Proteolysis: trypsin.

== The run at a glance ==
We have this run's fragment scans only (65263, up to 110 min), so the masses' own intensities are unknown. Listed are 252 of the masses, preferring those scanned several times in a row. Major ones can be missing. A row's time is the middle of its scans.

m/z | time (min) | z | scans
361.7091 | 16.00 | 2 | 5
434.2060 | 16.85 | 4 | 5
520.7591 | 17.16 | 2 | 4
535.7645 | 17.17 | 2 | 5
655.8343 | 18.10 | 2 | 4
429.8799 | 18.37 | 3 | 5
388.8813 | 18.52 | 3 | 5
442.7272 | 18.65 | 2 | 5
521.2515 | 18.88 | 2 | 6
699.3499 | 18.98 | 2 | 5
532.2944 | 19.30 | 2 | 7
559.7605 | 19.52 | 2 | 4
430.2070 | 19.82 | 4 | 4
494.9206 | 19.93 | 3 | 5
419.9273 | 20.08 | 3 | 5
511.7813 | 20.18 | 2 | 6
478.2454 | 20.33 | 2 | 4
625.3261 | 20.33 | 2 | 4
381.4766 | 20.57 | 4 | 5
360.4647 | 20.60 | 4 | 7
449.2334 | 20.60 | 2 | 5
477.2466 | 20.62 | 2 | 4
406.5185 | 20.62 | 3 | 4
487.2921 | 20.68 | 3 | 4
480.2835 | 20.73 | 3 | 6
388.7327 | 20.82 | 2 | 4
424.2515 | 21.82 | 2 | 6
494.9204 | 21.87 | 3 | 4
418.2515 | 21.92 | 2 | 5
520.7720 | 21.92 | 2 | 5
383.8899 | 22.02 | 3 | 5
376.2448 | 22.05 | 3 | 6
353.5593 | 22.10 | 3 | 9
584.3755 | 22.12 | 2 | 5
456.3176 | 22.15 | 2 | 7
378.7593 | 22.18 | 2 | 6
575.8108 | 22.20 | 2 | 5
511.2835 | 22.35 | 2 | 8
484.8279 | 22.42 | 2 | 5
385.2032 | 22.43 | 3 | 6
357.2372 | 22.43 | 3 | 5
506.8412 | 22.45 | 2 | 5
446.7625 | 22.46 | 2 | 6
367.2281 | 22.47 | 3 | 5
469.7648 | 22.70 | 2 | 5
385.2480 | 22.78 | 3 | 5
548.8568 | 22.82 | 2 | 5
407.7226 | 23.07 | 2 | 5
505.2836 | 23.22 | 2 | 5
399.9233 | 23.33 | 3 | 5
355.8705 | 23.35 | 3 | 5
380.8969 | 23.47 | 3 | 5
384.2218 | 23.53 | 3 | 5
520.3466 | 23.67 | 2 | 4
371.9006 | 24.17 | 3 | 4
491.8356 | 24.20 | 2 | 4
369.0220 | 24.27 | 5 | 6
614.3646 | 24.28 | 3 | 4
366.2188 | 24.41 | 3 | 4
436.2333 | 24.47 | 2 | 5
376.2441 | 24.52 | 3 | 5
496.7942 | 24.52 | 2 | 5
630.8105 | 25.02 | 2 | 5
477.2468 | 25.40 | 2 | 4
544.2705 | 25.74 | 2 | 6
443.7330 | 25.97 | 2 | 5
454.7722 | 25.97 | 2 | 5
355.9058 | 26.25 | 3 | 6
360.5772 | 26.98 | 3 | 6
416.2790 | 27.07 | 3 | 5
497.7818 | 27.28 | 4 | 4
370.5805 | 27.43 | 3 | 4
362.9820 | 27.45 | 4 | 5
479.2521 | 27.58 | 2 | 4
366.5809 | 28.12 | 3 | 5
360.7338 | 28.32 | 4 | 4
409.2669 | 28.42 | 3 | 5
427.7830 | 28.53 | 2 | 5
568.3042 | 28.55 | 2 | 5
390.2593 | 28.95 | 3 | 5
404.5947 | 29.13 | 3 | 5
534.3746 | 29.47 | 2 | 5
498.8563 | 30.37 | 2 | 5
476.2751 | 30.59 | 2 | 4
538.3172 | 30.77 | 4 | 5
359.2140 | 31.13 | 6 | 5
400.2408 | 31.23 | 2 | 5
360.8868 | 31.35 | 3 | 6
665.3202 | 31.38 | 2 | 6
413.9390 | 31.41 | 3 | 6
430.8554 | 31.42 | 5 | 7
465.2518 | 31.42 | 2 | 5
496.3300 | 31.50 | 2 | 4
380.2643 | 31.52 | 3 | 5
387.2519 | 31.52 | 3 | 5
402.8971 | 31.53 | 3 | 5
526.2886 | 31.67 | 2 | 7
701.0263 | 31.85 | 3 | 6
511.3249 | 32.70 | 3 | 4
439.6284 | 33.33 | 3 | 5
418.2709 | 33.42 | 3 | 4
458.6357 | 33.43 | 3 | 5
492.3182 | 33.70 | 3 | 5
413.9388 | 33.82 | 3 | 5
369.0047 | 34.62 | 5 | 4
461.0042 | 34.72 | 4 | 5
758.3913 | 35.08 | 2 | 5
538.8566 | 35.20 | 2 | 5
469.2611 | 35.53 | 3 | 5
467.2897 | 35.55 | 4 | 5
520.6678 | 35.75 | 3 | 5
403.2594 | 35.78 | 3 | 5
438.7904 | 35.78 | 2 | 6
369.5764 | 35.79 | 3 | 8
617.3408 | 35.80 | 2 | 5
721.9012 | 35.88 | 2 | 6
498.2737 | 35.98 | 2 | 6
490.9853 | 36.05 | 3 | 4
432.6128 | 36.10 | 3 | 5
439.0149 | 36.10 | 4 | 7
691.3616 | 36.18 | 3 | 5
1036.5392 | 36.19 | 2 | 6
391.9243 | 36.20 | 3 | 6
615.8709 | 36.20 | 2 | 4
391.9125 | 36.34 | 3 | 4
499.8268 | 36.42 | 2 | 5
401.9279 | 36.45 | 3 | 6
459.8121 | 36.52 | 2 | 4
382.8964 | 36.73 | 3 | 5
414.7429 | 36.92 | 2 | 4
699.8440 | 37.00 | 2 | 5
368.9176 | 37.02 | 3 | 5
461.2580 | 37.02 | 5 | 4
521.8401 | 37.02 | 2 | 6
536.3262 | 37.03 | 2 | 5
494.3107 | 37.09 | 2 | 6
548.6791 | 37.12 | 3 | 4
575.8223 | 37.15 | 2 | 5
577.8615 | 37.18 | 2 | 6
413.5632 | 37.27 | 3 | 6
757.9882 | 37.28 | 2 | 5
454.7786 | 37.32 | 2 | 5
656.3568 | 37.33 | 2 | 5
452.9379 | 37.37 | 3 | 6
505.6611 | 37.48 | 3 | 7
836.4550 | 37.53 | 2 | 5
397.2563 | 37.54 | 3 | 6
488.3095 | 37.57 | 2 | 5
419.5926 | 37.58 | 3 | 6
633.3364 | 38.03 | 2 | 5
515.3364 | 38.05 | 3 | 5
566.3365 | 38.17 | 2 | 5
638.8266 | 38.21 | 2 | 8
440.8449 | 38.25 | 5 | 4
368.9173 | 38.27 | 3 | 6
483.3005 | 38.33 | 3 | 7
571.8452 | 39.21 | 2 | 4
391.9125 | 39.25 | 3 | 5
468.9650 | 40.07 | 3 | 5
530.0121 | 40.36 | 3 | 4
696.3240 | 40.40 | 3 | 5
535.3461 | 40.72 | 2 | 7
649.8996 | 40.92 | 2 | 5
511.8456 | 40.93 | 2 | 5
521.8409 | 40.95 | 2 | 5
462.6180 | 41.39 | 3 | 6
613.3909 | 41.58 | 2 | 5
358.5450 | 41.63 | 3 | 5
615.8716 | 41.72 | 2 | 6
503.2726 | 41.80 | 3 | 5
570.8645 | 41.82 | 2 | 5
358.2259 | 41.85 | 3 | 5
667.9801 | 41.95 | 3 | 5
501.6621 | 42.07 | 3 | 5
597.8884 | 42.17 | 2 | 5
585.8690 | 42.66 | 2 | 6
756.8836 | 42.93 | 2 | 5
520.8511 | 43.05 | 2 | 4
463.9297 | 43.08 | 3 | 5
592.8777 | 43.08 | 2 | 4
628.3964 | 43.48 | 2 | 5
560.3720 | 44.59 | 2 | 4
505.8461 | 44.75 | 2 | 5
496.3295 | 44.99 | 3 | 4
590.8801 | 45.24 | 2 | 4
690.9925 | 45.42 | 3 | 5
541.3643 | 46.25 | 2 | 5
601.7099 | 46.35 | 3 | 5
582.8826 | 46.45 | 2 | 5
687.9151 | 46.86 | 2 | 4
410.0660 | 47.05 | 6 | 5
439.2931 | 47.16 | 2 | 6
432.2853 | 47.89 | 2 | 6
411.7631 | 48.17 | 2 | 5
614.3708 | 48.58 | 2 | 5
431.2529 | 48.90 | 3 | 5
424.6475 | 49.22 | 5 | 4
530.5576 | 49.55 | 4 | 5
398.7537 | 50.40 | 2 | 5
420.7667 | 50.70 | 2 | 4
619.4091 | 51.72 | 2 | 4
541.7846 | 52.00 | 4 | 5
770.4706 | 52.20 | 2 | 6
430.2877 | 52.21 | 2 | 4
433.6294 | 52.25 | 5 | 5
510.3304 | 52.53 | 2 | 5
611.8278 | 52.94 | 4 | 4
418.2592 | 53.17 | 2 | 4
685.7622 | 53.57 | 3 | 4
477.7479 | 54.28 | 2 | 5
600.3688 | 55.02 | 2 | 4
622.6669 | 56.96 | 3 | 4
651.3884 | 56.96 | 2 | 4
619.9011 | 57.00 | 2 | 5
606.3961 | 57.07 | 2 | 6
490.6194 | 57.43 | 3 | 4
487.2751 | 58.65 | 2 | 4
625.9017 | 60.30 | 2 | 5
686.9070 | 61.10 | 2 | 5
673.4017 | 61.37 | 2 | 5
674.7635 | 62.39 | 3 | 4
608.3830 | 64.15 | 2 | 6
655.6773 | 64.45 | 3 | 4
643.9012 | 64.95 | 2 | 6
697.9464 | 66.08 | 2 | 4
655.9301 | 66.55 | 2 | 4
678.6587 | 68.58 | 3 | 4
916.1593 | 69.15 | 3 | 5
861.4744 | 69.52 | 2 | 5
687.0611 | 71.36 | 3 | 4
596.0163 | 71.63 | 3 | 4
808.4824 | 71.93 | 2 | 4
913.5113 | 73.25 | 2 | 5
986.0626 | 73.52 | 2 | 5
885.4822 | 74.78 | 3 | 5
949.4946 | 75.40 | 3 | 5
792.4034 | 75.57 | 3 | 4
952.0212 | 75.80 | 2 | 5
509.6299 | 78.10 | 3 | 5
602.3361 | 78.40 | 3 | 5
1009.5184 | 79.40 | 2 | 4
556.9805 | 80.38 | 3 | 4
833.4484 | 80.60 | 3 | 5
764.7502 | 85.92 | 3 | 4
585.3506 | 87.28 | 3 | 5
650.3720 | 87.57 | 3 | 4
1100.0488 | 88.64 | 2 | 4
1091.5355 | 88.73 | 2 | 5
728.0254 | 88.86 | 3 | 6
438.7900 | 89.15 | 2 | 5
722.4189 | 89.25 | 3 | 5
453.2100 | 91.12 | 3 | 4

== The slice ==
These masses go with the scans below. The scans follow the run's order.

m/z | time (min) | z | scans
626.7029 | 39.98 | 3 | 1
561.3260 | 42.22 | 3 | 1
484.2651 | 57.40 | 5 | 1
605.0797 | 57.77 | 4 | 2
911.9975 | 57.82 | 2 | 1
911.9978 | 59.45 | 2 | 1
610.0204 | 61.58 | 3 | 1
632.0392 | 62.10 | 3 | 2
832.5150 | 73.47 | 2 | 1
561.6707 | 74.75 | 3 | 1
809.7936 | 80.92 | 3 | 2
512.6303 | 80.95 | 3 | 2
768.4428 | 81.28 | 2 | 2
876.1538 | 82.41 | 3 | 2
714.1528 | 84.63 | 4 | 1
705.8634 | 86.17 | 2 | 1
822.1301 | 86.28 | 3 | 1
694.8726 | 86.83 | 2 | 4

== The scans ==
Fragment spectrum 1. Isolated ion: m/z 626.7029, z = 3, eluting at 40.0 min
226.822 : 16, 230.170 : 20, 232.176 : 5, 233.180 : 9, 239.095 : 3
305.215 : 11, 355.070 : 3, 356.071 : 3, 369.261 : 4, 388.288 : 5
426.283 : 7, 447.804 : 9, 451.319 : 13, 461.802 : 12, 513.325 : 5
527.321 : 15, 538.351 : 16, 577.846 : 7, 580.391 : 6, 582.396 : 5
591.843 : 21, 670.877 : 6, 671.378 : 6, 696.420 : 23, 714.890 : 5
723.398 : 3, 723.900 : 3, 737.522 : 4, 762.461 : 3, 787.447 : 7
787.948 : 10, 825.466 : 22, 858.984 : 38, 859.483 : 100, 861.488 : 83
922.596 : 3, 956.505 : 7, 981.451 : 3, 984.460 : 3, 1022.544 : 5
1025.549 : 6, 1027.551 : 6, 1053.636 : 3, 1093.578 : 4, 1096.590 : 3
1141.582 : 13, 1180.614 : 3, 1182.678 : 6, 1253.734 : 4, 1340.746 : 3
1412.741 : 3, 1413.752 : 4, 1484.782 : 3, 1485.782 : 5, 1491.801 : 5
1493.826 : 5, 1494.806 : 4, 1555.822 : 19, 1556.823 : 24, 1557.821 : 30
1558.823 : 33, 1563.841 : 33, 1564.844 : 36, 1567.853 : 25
Interpretation: (tmtpro)-K(tmtpro)GGAMEASSK(tmtpro) [secure]
Annotated peaks:
305.215	whole tag
369.261	b1++
426.283	b3++
451.319	y1+
461.802	b4++
527.321	b5++
538.351	y2+
591.843	b6++
670.877	b8++
671.378	b8++ isotope
696.420	y4+
737.522	b1+
825.466	y5+
922.596	b4+
956.505	y6+
1053.636	b5+
1141.582	y9+
1182.678	b6+
1340.746	b8+

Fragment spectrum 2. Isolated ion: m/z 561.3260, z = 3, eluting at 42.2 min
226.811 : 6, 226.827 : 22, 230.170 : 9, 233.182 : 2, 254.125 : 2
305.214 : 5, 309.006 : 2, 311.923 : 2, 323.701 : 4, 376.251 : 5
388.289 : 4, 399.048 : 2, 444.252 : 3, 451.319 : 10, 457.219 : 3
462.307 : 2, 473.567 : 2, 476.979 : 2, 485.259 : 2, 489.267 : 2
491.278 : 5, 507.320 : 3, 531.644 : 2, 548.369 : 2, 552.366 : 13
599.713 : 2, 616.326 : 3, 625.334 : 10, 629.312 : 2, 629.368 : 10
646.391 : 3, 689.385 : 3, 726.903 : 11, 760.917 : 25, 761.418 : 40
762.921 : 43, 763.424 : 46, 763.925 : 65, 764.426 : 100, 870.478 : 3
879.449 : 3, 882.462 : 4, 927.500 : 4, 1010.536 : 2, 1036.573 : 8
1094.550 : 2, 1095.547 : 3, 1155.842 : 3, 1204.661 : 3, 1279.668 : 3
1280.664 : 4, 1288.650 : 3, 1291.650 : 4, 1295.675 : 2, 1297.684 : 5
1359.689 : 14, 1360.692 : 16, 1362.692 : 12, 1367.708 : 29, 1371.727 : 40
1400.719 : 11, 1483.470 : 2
Interpretation: (tmtpro)-ANRPGSGWTK(tmtpro) [probable]
Annotated peaks:
305.214	whole tag
323.701	b3++
376.251	b1+
444.252	b6++
451.319	y1+
552.366	y2+
616.326	b9++
629.368	b3-NH3+
646.391	b3+
870.478	b6-NH3+
927.500	b7-NH3+
1036.573	y7+

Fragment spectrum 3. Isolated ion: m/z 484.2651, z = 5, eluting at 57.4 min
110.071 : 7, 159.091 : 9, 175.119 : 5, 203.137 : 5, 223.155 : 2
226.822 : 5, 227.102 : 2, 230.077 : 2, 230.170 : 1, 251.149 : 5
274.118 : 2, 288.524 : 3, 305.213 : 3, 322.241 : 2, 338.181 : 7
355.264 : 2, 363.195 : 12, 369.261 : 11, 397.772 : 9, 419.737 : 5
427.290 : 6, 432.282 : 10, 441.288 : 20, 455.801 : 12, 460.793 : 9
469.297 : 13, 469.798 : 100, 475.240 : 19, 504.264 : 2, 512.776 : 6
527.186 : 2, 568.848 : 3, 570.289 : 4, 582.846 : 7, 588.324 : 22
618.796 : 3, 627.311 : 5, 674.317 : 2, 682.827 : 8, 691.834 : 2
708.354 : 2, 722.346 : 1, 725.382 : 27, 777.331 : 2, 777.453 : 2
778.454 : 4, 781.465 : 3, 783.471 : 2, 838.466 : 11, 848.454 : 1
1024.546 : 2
Interpretation: (tmtpro)-K(tmtpro)GSGPENDWLHLHYR [secure]
Annotated peaks:
110.071	H immonium
159.091	W immonium
175.119	y1+
223.155	LH-CO internal
227.102	PE internal
230.077	ND internal
251.149	LH internal
305.213	whole tag
338.181	y2+
363.195	y5++
369.261	b1++
397.772	b2++
419.737	y6++
432.282	b3-H2O++
441.288	b3++
460.793	b4-H2O++
469.798	b4++
475.240	y3+
504.264	y7-NH3++
512.776	y7++
570.289	y8++
582.846	b6++
588.324	y4+
618.796	y9-NH3++
627.311	y9++
682.827	y10-H2O++
691.834	y10++
708.354	y5-NH3+
725.382	y5+
838.466	y6+
1024.546	y7+

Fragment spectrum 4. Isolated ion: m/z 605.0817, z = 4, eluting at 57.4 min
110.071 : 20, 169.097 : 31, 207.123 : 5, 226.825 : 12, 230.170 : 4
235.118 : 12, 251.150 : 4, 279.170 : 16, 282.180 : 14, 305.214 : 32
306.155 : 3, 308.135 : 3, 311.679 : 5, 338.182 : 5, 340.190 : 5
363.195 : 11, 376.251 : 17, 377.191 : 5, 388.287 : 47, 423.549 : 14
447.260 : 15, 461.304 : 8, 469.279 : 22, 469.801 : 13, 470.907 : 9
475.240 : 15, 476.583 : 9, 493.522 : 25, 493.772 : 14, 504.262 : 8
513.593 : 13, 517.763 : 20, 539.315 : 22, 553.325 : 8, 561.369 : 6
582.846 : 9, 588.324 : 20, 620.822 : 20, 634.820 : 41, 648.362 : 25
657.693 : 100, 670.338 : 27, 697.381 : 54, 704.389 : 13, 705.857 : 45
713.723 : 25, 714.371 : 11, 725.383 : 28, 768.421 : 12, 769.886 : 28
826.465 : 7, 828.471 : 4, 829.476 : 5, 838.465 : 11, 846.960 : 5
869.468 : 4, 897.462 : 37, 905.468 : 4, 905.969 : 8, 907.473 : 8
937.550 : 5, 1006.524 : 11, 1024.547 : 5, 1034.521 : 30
The same neutral mass as scan 3, in a different charge state and at about the same time. The peaks in common include that scan's b6++, y2+, y3+, y4+, y5+, y5++, y6+ and y7+.
Interpretation: (tmtpro)-K(tmtpro)GSGPENDWLHLHYR [secure]
Annotated peaks:
110.071	H immonium
305.214	whole tag
338.182	y2+
363.195	y5++
469.801	b4++
475.240	y3+
504.262	y7-NH3++
582.846	b6++
588.324	y4+
648.362	b12+++
697.381	b8++
725.383	y5+
838.465	y6+
846.960	b10++
1024.547	y7+

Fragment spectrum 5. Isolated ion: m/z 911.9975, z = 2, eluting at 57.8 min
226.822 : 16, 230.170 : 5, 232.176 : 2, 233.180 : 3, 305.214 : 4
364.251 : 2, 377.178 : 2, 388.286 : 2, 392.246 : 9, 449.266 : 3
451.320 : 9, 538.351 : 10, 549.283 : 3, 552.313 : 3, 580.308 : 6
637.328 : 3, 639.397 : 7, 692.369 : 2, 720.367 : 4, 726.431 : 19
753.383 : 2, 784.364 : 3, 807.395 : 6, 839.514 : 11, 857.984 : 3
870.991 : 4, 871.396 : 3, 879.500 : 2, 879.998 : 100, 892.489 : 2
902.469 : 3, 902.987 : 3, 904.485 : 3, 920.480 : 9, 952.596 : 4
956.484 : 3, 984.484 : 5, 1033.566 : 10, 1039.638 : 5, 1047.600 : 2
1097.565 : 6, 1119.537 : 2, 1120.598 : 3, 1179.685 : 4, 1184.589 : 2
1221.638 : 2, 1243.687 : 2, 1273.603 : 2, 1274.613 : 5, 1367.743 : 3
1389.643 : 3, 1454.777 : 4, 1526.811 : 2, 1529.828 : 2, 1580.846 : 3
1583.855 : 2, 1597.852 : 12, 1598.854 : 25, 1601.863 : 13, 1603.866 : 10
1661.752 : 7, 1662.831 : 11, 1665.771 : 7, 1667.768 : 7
Interpretation: (tmtpro)-SGMGM(ox)SIISTSK(tmtpro) [secure]
Annotated peaks:
305.214	whole tag
364.251	a1+
392.246	b1+
449.266	b2+
451.320	y1+
538.351	y2+
552.313	a3+
580.308	b3+
637.328	b4+
639.397	y3+
720.367	b5-CH4SO+
726.431	y4+
784.364	b5+
807.395	b6-CH4SO+
839.514	y5+
871.396	b6+
879.998	precursor-CH4SO++
902.987	precursor-H2O++
920.480	b7-CH4SO+
952.596	y6+
956.484	a7+
984.484	b7+
1033.566	b8-CH4SO+
1039.638	y7+
1097.565	b8+
1120.598	b9-CH4SO+
1179.685	y9-CH4SO+
1184.589	b9+
1221.638	b10-CH4SO+
1243.687	y9+
1367.743	y11-CH4SO+

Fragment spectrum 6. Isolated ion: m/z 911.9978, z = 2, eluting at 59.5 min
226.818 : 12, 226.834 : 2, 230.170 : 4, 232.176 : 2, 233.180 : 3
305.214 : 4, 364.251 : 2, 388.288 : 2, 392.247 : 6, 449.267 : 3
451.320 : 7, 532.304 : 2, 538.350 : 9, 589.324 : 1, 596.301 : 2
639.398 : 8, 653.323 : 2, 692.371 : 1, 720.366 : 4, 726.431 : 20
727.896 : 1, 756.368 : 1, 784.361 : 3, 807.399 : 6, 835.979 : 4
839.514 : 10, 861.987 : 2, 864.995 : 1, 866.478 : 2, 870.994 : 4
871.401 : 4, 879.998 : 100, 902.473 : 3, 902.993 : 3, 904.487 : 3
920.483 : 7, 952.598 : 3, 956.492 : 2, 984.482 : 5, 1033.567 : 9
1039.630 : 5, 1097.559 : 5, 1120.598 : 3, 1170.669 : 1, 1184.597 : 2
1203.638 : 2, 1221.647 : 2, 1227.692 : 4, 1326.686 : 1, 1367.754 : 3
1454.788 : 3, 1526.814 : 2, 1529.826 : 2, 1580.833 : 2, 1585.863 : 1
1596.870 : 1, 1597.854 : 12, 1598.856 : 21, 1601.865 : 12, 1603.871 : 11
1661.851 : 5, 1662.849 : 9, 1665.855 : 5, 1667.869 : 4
Same precursor as scan 5, but 2 min later. A modification may sit on another residue here, which would move the fragments between the two sites. Shared peaks include scan 5's b9+, y1+, y2+, y3+, y4+, y5+, y6+ and y7+.
Interpretation: (tmtpro)-SGM(ox)GMSIISTSK(tmtpro) [secure]
Annotated peaks:
305.214	whole tag
364.251	a1+
392.247	b1+
449.267	b2+
451.320	y1+
532.304	b3-CH4SO+
538.350	y2+
589.324	b4-CH4SO+
596.301	b3+
639.398	y3+
653.323	b4+
720.366	b5-CH4SO+
726.431	y4+
756.368	a5+
784.361	b5+
807.399	b6-CH4SO+
839.514	y5+
871.401	b6+
879.998	precursor-CH4SO++
902.993	precursor-H2O++
920.483	b7-CH4SO+
952.598	y6+
984.482	b7+
1033.567	b8-CH4SO+
1039.630	y7+
1097.559	b8+
1120.598	b9-CH4SO+
1170.669	y8+
1184.597	b9+
1221.647	b10-CH4SO+
1227.692	y9+
1367.754	y11-CH4SO+

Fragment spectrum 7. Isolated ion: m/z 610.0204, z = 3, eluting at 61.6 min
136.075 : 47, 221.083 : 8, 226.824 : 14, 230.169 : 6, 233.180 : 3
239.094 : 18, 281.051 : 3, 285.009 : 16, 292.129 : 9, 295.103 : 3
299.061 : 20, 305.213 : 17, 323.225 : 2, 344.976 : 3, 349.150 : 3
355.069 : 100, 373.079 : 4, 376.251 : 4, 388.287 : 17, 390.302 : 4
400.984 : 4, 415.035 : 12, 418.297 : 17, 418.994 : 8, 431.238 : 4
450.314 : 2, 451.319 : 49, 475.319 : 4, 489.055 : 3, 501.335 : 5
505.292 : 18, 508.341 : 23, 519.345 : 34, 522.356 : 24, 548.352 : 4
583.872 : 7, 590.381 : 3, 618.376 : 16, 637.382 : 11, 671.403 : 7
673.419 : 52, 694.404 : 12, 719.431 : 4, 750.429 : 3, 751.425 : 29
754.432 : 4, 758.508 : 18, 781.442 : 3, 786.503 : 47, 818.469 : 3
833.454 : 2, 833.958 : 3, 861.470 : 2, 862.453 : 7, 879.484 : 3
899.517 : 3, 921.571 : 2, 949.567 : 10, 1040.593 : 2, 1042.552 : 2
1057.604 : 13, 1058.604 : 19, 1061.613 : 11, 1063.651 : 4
Interpretation: (tmtpro)-LTPGIYQGGN(deam)AK(tmtpro) [secure]
Annotated peaks:
136.075	Y immonium
292.129	YQ internal
305.213	whole tag
349.150	YQG internal
390.302	a1+
418.297	b1+
451.319	y1+
501.335	b2-H2O+
519.345	b2+
522.356	y2+
637.382	y3+
673.419	b4+
694.404	y4+
751.425	y5+
758.508	a5+
786.503	b5+
862.453	y6-NH3+
879.484	y6+
921.571	a6+
949.567	b6+
1042.552	y7+

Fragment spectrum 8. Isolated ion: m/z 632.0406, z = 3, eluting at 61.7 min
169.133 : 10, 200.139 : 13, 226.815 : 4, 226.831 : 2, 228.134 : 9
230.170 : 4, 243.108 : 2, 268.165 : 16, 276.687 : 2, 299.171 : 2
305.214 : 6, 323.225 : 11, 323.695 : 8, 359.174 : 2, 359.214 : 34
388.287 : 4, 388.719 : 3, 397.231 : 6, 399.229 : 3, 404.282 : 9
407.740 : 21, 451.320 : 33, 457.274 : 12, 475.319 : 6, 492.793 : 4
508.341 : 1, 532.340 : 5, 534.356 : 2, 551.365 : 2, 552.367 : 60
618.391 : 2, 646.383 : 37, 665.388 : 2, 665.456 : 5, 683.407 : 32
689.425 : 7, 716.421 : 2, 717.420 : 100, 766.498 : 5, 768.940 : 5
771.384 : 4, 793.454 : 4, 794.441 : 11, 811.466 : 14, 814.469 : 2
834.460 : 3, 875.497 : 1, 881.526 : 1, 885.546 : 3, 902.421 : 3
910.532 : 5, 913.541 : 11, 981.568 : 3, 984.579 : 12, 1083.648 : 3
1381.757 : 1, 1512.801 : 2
Interpretation: (tmtpro)-VAGNAPVAVQMTK(tmtpro) [secure]
Annotated peaks:
200.139	VQ-CO internal
228.134	VQ internal
243.108	AGN internal
268.165	APV internal
276.687	y2++
299.171	AVQ internal
305.214	whole tag
359.174	VQM internal
397.231	y4-H2O++
404.282	b1+
451.320	y1+
475.319	b2+
532.340	b3+
534.356	y2-H2O+
552.367	y2+
618.391	a4+
646.383	b4+
683.407	y3+
689.425	a5+
717.420	b5+
793.454	y4-H2O+
794.441	y4-NH3+
811.466	y4+
814.469	b6+
885.546	a7+
910.532	y5+
913.541	b7+
981.568	y6+
984.579	b8+
1083.648	b9+

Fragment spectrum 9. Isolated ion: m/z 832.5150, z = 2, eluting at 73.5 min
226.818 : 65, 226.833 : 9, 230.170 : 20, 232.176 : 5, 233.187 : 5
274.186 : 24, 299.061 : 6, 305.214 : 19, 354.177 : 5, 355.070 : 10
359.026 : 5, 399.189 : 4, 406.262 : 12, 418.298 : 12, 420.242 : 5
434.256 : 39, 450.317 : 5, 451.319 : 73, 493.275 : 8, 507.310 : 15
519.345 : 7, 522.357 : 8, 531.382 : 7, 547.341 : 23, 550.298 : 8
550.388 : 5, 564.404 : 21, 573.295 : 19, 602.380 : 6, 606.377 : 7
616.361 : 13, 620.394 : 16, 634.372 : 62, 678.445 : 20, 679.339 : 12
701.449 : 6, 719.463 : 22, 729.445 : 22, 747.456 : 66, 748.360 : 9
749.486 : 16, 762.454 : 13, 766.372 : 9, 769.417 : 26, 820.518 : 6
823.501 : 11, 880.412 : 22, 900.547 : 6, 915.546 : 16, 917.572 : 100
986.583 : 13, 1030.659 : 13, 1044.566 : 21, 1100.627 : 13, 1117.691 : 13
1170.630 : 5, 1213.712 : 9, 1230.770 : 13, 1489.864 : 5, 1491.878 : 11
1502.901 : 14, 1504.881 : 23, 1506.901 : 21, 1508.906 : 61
Interpretation: (tmtpro)-ELSLPAANLK(tmtpro) [secure]
Annotated peaks:
305.214	whole tag
354.177	PAAN internal
406.262	a1+
434.256	b1+
451.319	y1+
519.345	a2+
547.341	b2+
564.404	y2+
606.377	a3+
616.361	b3-H2O+
634.372	b3+
678.445	y3+
719.463	a4+
729.445	b4-H2O+
747.456	b4+
749.486	y4+
820.518	y5+
900.547	y6-NH3+
915.546	b6+
917.572	y6+
986.583	b7+
1030.659	y7+
1100.627	b8+
1117.691	y8+
1213.712	b9+
1230.770	y9+

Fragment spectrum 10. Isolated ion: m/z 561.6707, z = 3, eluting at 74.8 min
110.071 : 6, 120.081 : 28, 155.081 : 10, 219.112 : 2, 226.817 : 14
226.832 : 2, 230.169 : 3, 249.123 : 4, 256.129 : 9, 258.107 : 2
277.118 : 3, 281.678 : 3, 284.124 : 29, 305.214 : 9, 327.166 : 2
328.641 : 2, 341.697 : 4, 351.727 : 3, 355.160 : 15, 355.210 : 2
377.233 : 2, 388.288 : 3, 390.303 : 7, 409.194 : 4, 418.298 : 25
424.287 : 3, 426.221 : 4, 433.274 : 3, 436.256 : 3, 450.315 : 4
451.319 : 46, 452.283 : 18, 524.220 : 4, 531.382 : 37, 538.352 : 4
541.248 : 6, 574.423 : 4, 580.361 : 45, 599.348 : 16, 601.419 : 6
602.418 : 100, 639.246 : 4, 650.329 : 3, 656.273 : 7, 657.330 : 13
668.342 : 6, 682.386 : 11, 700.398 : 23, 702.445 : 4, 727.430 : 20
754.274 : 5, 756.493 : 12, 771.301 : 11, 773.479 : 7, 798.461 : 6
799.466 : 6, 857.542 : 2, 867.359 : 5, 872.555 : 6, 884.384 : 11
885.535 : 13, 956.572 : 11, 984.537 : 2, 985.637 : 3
Interpretation: (tmtpro)-ILAPGEAFEK(tmtpro) [secure]
Annotated peaks:
120.081	F immonium
155.081	PG internal
219.112	AF internal
249.123	FE-CO internal
258.107	GEA internal
277.118	FE internal
281.678	y2-H2O++
284.124	PGE internal
305.214	whole tag
355.160	APGE internal
355.210	y3-H2O++
390.303	a1+
418.298	b1+
451.319	y1+
531.382	b2+
574.423	a3+
580.361	y2+
602.418	b3+
727.430	y3+
756.493	b5+
798.461	y4+
857.542	a6+
885.535	b6+
956.572	b7+
984.537	y6+

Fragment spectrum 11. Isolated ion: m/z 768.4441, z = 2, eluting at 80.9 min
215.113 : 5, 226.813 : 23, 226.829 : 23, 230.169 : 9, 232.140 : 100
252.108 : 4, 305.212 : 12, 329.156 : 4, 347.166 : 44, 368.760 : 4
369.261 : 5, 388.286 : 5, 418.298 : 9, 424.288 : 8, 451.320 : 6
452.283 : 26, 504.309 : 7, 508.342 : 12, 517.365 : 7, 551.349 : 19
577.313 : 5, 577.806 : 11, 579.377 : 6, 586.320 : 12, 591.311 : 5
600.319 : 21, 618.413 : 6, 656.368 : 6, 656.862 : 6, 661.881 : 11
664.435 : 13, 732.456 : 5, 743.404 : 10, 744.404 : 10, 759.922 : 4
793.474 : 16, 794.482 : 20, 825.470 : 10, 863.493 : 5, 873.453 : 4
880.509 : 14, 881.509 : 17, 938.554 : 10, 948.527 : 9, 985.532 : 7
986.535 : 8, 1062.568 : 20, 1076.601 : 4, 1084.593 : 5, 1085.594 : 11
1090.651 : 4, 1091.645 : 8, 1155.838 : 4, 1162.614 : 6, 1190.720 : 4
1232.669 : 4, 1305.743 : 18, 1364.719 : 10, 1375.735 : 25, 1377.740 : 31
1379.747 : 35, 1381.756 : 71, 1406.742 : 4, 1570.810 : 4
Interpretation: (tmtpro)-FVLESPLVN(deam)GR [secure]
Annotated peaks:
215.113	y2-NH3+
232.140	y2+
305.212	whole tag
329.156	y3-H2O+
347.166	y3+
424.288	a1+
452.283	b1+
551.349	b2+
656.368	y6+
664.435	b3+
743.404	y7+
759.922	precursor-NH3++
793.474	b4+
880.509	b5+
985.532	y9+
986.535	y9+ isotope
1084.593	y10+
1090.651	b7+

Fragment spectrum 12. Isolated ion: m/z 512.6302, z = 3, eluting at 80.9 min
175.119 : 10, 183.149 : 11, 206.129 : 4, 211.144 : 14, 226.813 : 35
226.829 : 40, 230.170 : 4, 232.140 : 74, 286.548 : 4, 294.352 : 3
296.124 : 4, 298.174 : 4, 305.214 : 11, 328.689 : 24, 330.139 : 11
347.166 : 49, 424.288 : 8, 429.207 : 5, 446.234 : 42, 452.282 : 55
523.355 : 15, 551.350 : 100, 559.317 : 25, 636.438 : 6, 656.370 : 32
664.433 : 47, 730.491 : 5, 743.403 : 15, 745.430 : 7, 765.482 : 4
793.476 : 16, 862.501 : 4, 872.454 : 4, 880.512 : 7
Same neutral mass as scan 11, at another charge and at about the same time. The peaks in common include that scan's b2+, b3+, b4+, b5+, y2+, y3+, y6+ and y7+.
Interpretation: (tmtpro)-FVLESPLVN(deam)GR [secure]
Annotated peaks:
175.119	y1+
183.149	PL-CO internal
211.144	PL internal
232.140	y2+
298.174	SPL internal
305.214	whole tag
328.689	y6++
330.139	y3-NH3+
347.166	y3+
424.288	a1+
429.207	y4-NH3+
446.234	y4+
452.282	b1+
523.355	a2+
551.350	b2+
559.317	y5+
636.438	a3+
656.370	y6+
664.433	b3+
743.403	y7+
765.482	a4+
793.476	b4+
862.501	b5-H2O+
880.512	b5+

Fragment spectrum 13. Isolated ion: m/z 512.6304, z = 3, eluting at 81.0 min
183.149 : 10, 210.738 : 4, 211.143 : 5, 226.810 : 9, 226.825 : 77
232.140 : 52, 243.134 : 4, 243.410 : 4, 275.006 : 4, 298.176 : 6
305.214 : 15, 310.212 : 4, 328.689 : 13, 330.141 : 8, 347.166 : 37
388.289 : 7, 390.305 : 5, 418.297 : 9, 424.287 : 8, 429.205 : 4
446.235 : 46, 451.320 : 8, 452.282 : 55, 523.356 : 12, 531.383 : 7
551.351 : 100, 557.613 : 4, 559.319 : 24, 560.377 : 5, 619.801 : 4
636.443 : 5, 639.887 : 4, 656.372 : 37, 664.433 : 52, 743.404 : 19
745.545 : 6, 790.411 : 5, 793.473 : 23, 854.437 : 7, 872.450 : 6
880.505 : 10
The same precursor as scan 12 and at about the same time. Shared peaks include that scan's b5+, y2+, y3+, y4+, y5+, y6+, y6++ and y7+.
Interpretation: (tmtpro)-FVLESPLVN(deam)GR [secure]
Annotated peaks:
183.149	PL-CO internal
211.143	PL internal
232.140	y2+
243.134	LE internal
298.176	SPL internal
305.214	whole tag
310.212	PLV internal
328.689	y6++
330.141	y3-NH3+
347.166	y3+
424.287	a1+
429.205	y4-NH3+
446.235	y4+
452.282	b1+
523.356	a2+
551.351	b2+
559.319	y5+
636.443	a3+
656.372	y6+
664.433	b3+
743.404	y7+
793.473	b4+
854.437	y8-H2O+
872.450	y8+
880.505	b5+

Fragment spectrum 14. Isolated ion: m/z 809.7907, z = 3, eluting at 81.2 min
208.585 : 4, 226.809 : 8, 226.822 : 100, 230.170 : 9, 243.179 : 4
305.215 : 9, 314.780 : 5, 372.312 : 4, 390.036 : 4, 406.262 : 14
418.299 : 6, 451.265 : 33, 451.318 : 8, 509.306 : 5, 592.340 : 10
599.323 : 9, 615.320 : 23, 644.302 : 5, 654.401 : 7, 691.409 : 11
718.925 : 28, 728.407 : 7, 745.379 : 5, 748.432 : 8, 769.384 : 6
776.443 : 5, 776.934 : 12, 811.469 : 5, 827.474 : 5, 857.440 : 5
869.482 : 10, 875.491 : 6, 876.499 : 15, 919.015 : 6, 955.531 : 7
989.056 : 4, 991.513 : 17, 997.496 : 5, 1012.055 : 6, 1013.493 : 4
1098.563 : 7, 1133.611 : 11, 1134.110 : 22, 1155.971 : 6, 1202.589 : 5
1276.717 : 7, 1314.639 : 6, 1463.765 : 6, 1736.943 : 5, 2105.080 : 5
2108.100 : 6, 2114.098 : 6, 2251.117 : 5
Interpretation: (tmtpro)-TWVGGAN(deam)EK(tmtpro)PLVDYLR [secure]
Annotated peaks:
305.215	whole tag
406.262	b1+
451.265	y3+
592.340	b2+
654.401	y8++
691.409	b3+
718.925	y9++
748.432	b4+
776.443	y10++
776.934	b9++
875.491	y7+
876.499	b6+
989.056	b13++
991.513	b7+
1736.943	y13+

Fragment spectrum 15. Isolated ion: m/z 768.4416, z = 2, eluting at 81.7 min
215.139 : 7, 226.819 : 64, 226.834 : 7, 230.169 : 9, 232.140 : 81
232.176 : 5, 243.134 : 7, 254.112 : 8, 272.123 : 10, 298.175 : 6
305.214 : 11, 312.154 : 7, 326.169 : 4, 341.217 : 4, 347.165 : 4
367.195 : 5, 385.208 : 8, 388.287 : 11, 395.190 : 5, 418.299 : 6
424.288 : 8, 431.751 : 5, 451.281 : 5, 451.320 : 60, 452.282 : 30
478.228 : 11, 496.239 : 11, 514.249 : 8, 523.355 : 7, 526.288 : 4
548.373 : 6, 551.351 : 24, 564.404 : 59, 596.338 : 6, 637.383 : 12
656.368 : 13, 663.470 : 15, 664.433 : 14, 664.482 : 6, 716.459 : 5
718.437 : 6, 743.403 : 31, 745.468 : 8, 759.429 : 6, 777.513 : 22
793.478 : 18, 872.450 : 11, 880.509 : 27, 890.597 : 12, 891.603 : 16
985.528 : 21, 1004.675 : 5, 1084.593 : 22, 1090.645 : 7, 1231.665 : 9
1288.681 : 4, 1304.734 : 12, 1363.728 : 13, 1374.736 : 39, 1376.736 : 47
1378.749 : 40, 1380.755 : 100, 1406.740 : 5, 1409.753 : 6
Same neutral mass as scan 12, at another charge. The peaks in common include scan 12's b2+, b3+, b4+, b5+, y2+, y3+, y6+ and y7+.
Interpretation: (tmtpro)-FVLESPLVN(deam)GR [secure]
Annotated peaks:
232.140	y2+
272.123	VN(deam)G internal
298.175	SPL internal
305.214	whole tag
347.165	y3+
385.208	LVN(deam)G internal
424.288	a1+
452.282	b1+
523.355	a2+
551.351	b2+
656.368	y6+
664.433	b3+
743.403	y7+
759.429	precursor-H2O++
793.478	b4+
872.450	y8+
880.509	b5+
985.528	y9+
1084.593	y10+
1090.645	b7+
1304.734	b9+

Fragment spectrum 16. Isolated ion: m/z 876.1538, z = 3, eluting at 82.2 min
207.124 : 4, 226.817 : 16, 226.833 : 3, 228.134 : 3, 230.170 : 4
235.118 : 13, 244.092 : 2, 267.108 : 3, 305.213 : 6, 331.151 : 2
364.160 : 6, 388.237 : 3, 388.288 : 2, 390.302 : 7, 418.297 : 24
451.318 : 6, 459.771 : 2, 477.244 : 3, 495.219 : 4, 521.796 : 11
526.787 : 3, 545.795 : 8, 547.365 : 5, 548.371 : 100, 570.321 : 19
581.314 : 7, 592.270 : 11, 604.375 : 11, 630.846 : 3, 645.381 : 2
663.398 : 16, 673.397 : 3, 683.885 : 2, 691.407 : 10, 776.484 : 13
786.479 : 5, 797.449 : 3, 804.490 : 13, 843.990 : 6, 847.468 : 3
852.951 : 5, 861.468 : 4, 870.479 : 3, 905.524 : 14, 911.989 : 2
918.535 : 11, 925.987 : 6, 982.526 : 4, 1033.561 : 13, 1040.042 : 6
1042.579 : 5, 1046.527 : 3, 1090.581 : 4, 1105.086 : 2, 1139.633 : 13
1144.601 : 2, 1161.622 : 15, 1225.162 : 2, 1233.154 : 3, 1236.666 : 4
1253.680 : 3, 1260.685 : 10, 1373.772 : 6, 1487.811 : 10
Interpretation: (tmtpro)-IWSLNN(deam)GAVLNPHEIDPK(tmtpro) [secure]
Annotated peaks:
207.124	PH-CO internal
228.134	LN internal
235.118	PH internal
244.092	N(deam)GA internal
267.108	HE internal
305.213	whole tag
364.160	PHE internal
390.302	a1+
418.297	b1+
451.318	y1+
477.244	PHEI internal
495.219	HEID internal
521.796	y6++
548.371	y2+
570.321	y7++
592.270	PHEID internal
604.375	b2+
645.381	y3-H2O+
663.398	y3+
673.397	b3-H2O+
683.885	y9++
691.407	b3+
776.484	y4+
786.479	b4-H2O+
797.449	y12++
804.490	b4+
852.951	b13-NH3++
861.468	b13++
870.479	precursor-NH3+++
905.524	y5+
911.989	y14++
918.535	b5+
925.987	b14++
982.526	b15++
1033.561	b6+
1040.042	b16++
1042.579	y6+
1090.581	b7+
1105.086	y17++
1139.633	y7+
1144.601	b8-NH3+
1161.622	b8+
1253.680	y8+
1260.685	b9+
1373.772	b10+
1487.811	b11+

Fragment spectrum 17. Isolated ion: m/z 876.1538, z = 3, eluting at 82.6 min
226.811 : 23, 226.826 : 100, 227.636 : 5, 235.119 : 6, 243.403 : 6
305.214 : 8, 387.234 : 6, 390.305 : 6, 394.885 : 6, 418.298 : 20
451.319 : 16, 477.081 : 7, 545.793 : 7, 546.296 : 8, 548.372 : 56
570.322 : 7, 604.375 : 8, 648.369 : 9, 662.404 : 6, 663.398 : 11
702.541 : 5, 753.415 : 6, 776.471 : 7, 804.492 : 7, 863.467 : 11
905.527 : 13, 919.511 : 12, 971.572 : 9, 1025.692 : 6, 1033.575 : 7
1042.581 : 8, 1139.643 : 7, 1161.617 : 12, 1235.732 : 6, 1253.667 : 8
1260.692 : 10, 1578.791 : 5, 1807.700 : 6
Same precursor as scan 16 and at about the same time. A modification may sit on another residue here, which would move the fragments between the two sites. The peaks in common include that scan's y2+, y3+, y4+, y5+, y6+, y7+, y7++ and y8+.
Interpretation: (tmtpro)-IWSLN(deam)NGAVLNPHEIDPK(tmtpro) [uncertain]; alternatively (tmtpro)-IWSLNN(deam)GAVLNPHEIDPK(tmtpro) [outside chance]
Localization is not certain.
Annotated peaks, assuming the first:
235.119	PH internal
305.214	whole tag
390.305	a1+
418.298	b1+
451.319	y1+
548.372	y2+
570.322	y7++
604.375	b2+
663.398	y3+
776.471	y4+
804.492	b4+
905.527	y5+
919.511	b5+
1033.575	b6+
1042.581	y6+
1139.643	y7+
1161.617	b8+
1253.667	y8+
1260.692	b9+

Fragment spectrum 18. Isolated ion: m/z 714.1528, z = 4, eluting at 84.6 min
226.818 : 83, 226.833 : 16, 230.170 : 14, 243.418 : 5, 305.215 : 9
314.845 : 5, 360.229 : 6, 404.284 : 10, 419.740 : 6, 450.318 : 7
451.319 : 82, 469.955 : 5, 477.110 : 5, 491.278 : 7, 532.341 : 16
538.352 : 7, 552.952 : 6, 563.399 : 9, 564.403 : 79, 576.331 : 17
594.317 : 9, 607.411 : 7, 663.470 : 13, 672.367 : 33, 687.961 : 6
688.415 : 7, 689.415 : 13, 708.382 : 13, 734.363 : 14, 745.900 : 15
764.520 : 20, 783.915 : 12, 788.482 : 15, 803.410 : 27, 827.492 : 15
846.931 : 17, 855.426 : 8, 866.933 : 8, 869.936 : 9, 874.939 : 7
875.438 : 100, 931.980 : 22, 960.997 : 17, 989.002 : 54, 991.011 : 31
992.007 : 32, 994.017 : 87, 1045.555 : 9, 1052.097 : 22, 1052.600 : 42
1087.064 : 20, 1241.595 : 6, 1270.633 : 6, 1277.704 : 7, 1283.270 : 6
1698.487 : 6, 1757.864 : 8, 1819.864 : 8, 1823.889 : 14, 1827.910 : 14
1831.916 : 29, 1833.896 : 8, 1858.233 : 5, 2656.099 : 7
Interpretation: (tmtpro)-ADQDSRPIGVFDSGIGGLTVLK(tmtpro) [secure]
Annotated peaks:
305.215	whole tag
451.319	y1+
491.278	b2+
564.403	y2+
594.317	b8++
663.470	y3+
672.367	b10++
734.363	b4+
745.900	b11++
764.520	y4+
803.410	b12++
846.931	b13++
866.933	b14-NH3++
875.438	b14++
931.980	b15++
989.002	b17++
1087.064	b19-H2O++

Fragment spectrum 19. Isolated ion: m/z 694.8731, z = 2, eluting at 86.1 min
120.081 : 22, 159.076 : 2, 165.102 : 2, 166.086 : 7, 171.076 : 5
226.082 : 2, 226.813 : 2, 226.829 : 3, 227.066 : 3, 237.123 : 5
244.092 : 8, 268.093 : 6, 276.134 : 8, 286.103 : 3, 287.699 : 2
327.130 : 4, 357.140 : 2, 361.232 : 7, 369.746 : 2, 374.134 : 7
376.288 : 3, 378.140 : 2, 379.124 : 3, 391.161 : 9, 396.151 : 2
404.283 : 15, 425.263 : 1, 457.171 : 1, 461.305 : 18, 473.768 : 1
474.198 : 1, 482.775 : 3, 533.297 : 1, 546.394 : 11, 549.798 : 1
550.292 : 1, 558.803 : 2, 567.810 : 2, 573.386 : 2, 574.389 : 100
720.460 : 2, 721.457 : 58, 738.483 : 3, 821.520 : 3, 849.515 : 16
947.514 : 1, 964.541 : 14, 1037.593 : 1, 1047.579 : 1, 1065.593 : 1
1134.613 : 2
Interpretation: (tmtpro)-VGLFQDTSAF [secure]
Annotated peaks:
120.081	F immonium
159.076	SA internal
166.086	y1+
237.123	y2+
244.092	QD internal
276.134	FQ internal
376.288	a1+
391.161	FQD internal
404.283	b1+
461.305	b2+
546.394	a3+
574.389	b3+
721.457	b4+
821.520	a5+
849.515	b5+
947.514	b6-NH3+
964.541	b6+
1037.593	a7+
1047.579	b7-H2O+
1065.593	b7+
1134.613	b8-H2O+

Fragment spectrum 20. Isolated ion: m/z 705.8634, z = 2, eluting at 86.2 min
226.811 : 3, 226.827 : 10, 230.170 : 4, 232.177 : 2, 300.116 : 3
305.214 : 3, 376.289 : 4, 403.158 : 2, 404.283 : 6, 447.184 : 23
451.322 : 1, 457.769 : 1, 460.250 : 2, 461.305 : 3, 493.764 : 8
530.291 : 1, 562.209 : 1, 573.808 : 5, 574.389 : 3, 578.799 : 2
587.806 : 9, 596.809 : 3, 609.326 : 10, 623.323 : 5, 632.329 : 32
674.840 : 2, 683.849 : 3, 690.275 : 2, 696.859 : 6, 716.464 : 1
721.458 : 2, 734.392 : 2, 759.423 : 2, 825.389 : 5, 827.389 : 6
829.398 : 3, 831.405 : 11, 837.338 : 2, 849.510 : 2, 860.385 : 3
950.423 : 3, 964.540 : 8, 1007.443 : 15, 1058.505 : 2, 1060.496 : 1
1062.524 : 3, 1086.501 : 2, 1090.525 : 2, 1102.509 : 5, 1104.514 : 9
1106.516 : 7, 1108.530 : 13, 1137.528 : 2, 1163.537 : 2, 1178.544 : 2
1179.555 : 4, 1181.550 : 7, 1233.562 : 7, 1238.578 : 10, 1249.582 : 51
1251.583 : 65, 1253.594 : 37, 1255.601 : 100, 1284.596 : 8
Interpretation: unidentified

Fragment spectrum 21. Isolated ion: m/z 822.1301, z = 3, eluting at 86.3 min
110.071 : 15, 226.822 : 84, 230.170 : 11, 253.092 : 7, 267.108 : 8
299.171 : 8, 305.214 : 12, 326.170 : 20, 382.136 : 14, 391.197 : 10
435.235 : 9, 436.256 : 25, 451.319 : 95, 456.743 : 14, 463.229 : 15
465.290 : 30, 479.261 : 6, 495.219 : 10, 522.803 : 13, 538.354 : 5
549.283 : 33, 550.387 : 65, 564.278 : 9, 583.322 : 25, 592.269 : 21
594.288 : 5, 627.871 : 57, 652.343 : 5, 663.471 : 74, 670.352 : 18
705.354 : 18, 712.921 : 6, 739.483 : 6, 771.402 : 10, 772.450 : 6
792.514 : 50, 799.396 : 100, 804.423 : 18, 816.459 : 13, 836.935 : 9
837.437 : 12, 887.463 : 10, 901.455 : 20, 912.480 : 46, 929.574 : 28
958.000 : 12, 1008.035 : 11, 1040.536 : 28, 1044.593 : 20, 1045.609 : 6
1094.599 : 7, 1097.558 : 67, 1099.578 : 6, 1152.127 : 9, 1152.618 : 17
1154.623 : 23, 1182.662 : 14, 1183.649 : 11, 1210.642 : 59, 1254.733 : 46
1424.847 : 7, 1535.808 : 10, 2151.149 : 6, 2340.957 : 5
Interpretation: (tmtpro)-MFSELQGLPIDHELVK(tmtpro) [secure]
Annotated peaks:
110.071	H immonium
253.092	DH internal
267.108	HE internal
299.171	LQG internal
305.214	whole tag
326.170	PID internal
382.136	DHE internal
436.256	b1+
451.319	y1+
463.229	PIDH internal
465.290	y5++
479.261	HELV internal
495.219	IDHE internal
522.803	y6++
550.387	y2+
583.322	b2+
592.269	PIDHE internal
627.871	y8++
652.343	b3-H2O+
663.471	y3+
670.352	b3+
705.354	PIDHEL internal
712.921	y10++
771.402	a4+
792.514	y4+
799.396	b4+
816.459	precursor-NH3+++
836.935	b12++
837.437	b12++ isotope
901.455	b13++
912.480	b5+
929.574	y5+
958.000	b14++
1040.536	b6+
1044.593	y6+
1097.558	b7+
1210.642	b8+
1254.733	y8+
1424.847	y10+
1535.808	b11+

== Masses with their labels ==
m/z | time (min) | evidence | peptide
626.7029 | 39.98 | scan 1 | (tmtpro)-K(tmtpro)GGAMEASSK(tmtpro)
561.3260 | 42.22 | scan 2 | (tmtpro)-ANRPGSGWTK(tmtpro)
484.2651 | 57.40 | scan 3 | (tmtpro)-K(tmtpro)GSGPENDWLHLHYR
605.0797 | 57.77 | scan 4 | (tmtpro)-K(tmtpro)GSGPENDWLHLHYR
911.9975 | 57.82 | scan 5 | (tmtpro)-SGMGM(ox)SIISTSK(tmtpro)
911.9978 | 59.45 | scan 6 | (tmtpro)-SGM(ox)GMSIISTSK(tmtpro)
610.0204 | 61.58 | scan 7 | (tmtpro)-LTPGIYQGGN(deam)AK(tmtpro)
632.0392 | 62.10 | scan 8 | (tmtpro)-VAGNAPVAVQMTK(tmtpro)
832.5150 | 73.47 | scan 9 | (tmtpro)-ELSLPAANLK(tmtpro)
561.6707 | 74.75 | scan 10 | (tmtpro)-ILAPGEAFEK(tmtpro)
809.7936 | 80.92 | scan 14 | (tmtpro)-TWVGGAN(deam)EK(tmtpro)PLVDYLR
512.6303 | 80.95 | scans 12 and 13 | (tmtpro)-FVLESPLVN(deam)GR
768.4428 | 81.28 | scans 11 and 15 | (tmtpro)-FVLESPLVN(deam)GR
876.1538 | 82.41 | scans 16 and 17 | (tmtpro)-IWSLNN(deam)GAVLNPHEIDPK(tmtpro)
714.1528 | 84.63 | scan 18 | (tmtpro)-ADQDSRPIGVFDSGIGGLTVLK(tmtpro)
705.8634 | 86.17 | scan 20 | not assigned
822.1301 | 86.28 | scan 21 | (tmtpro)-MFSELQGLPIDHELVK(tmtpro)
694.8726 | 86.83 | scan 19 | (tmtpro)-VGLFQDTSAF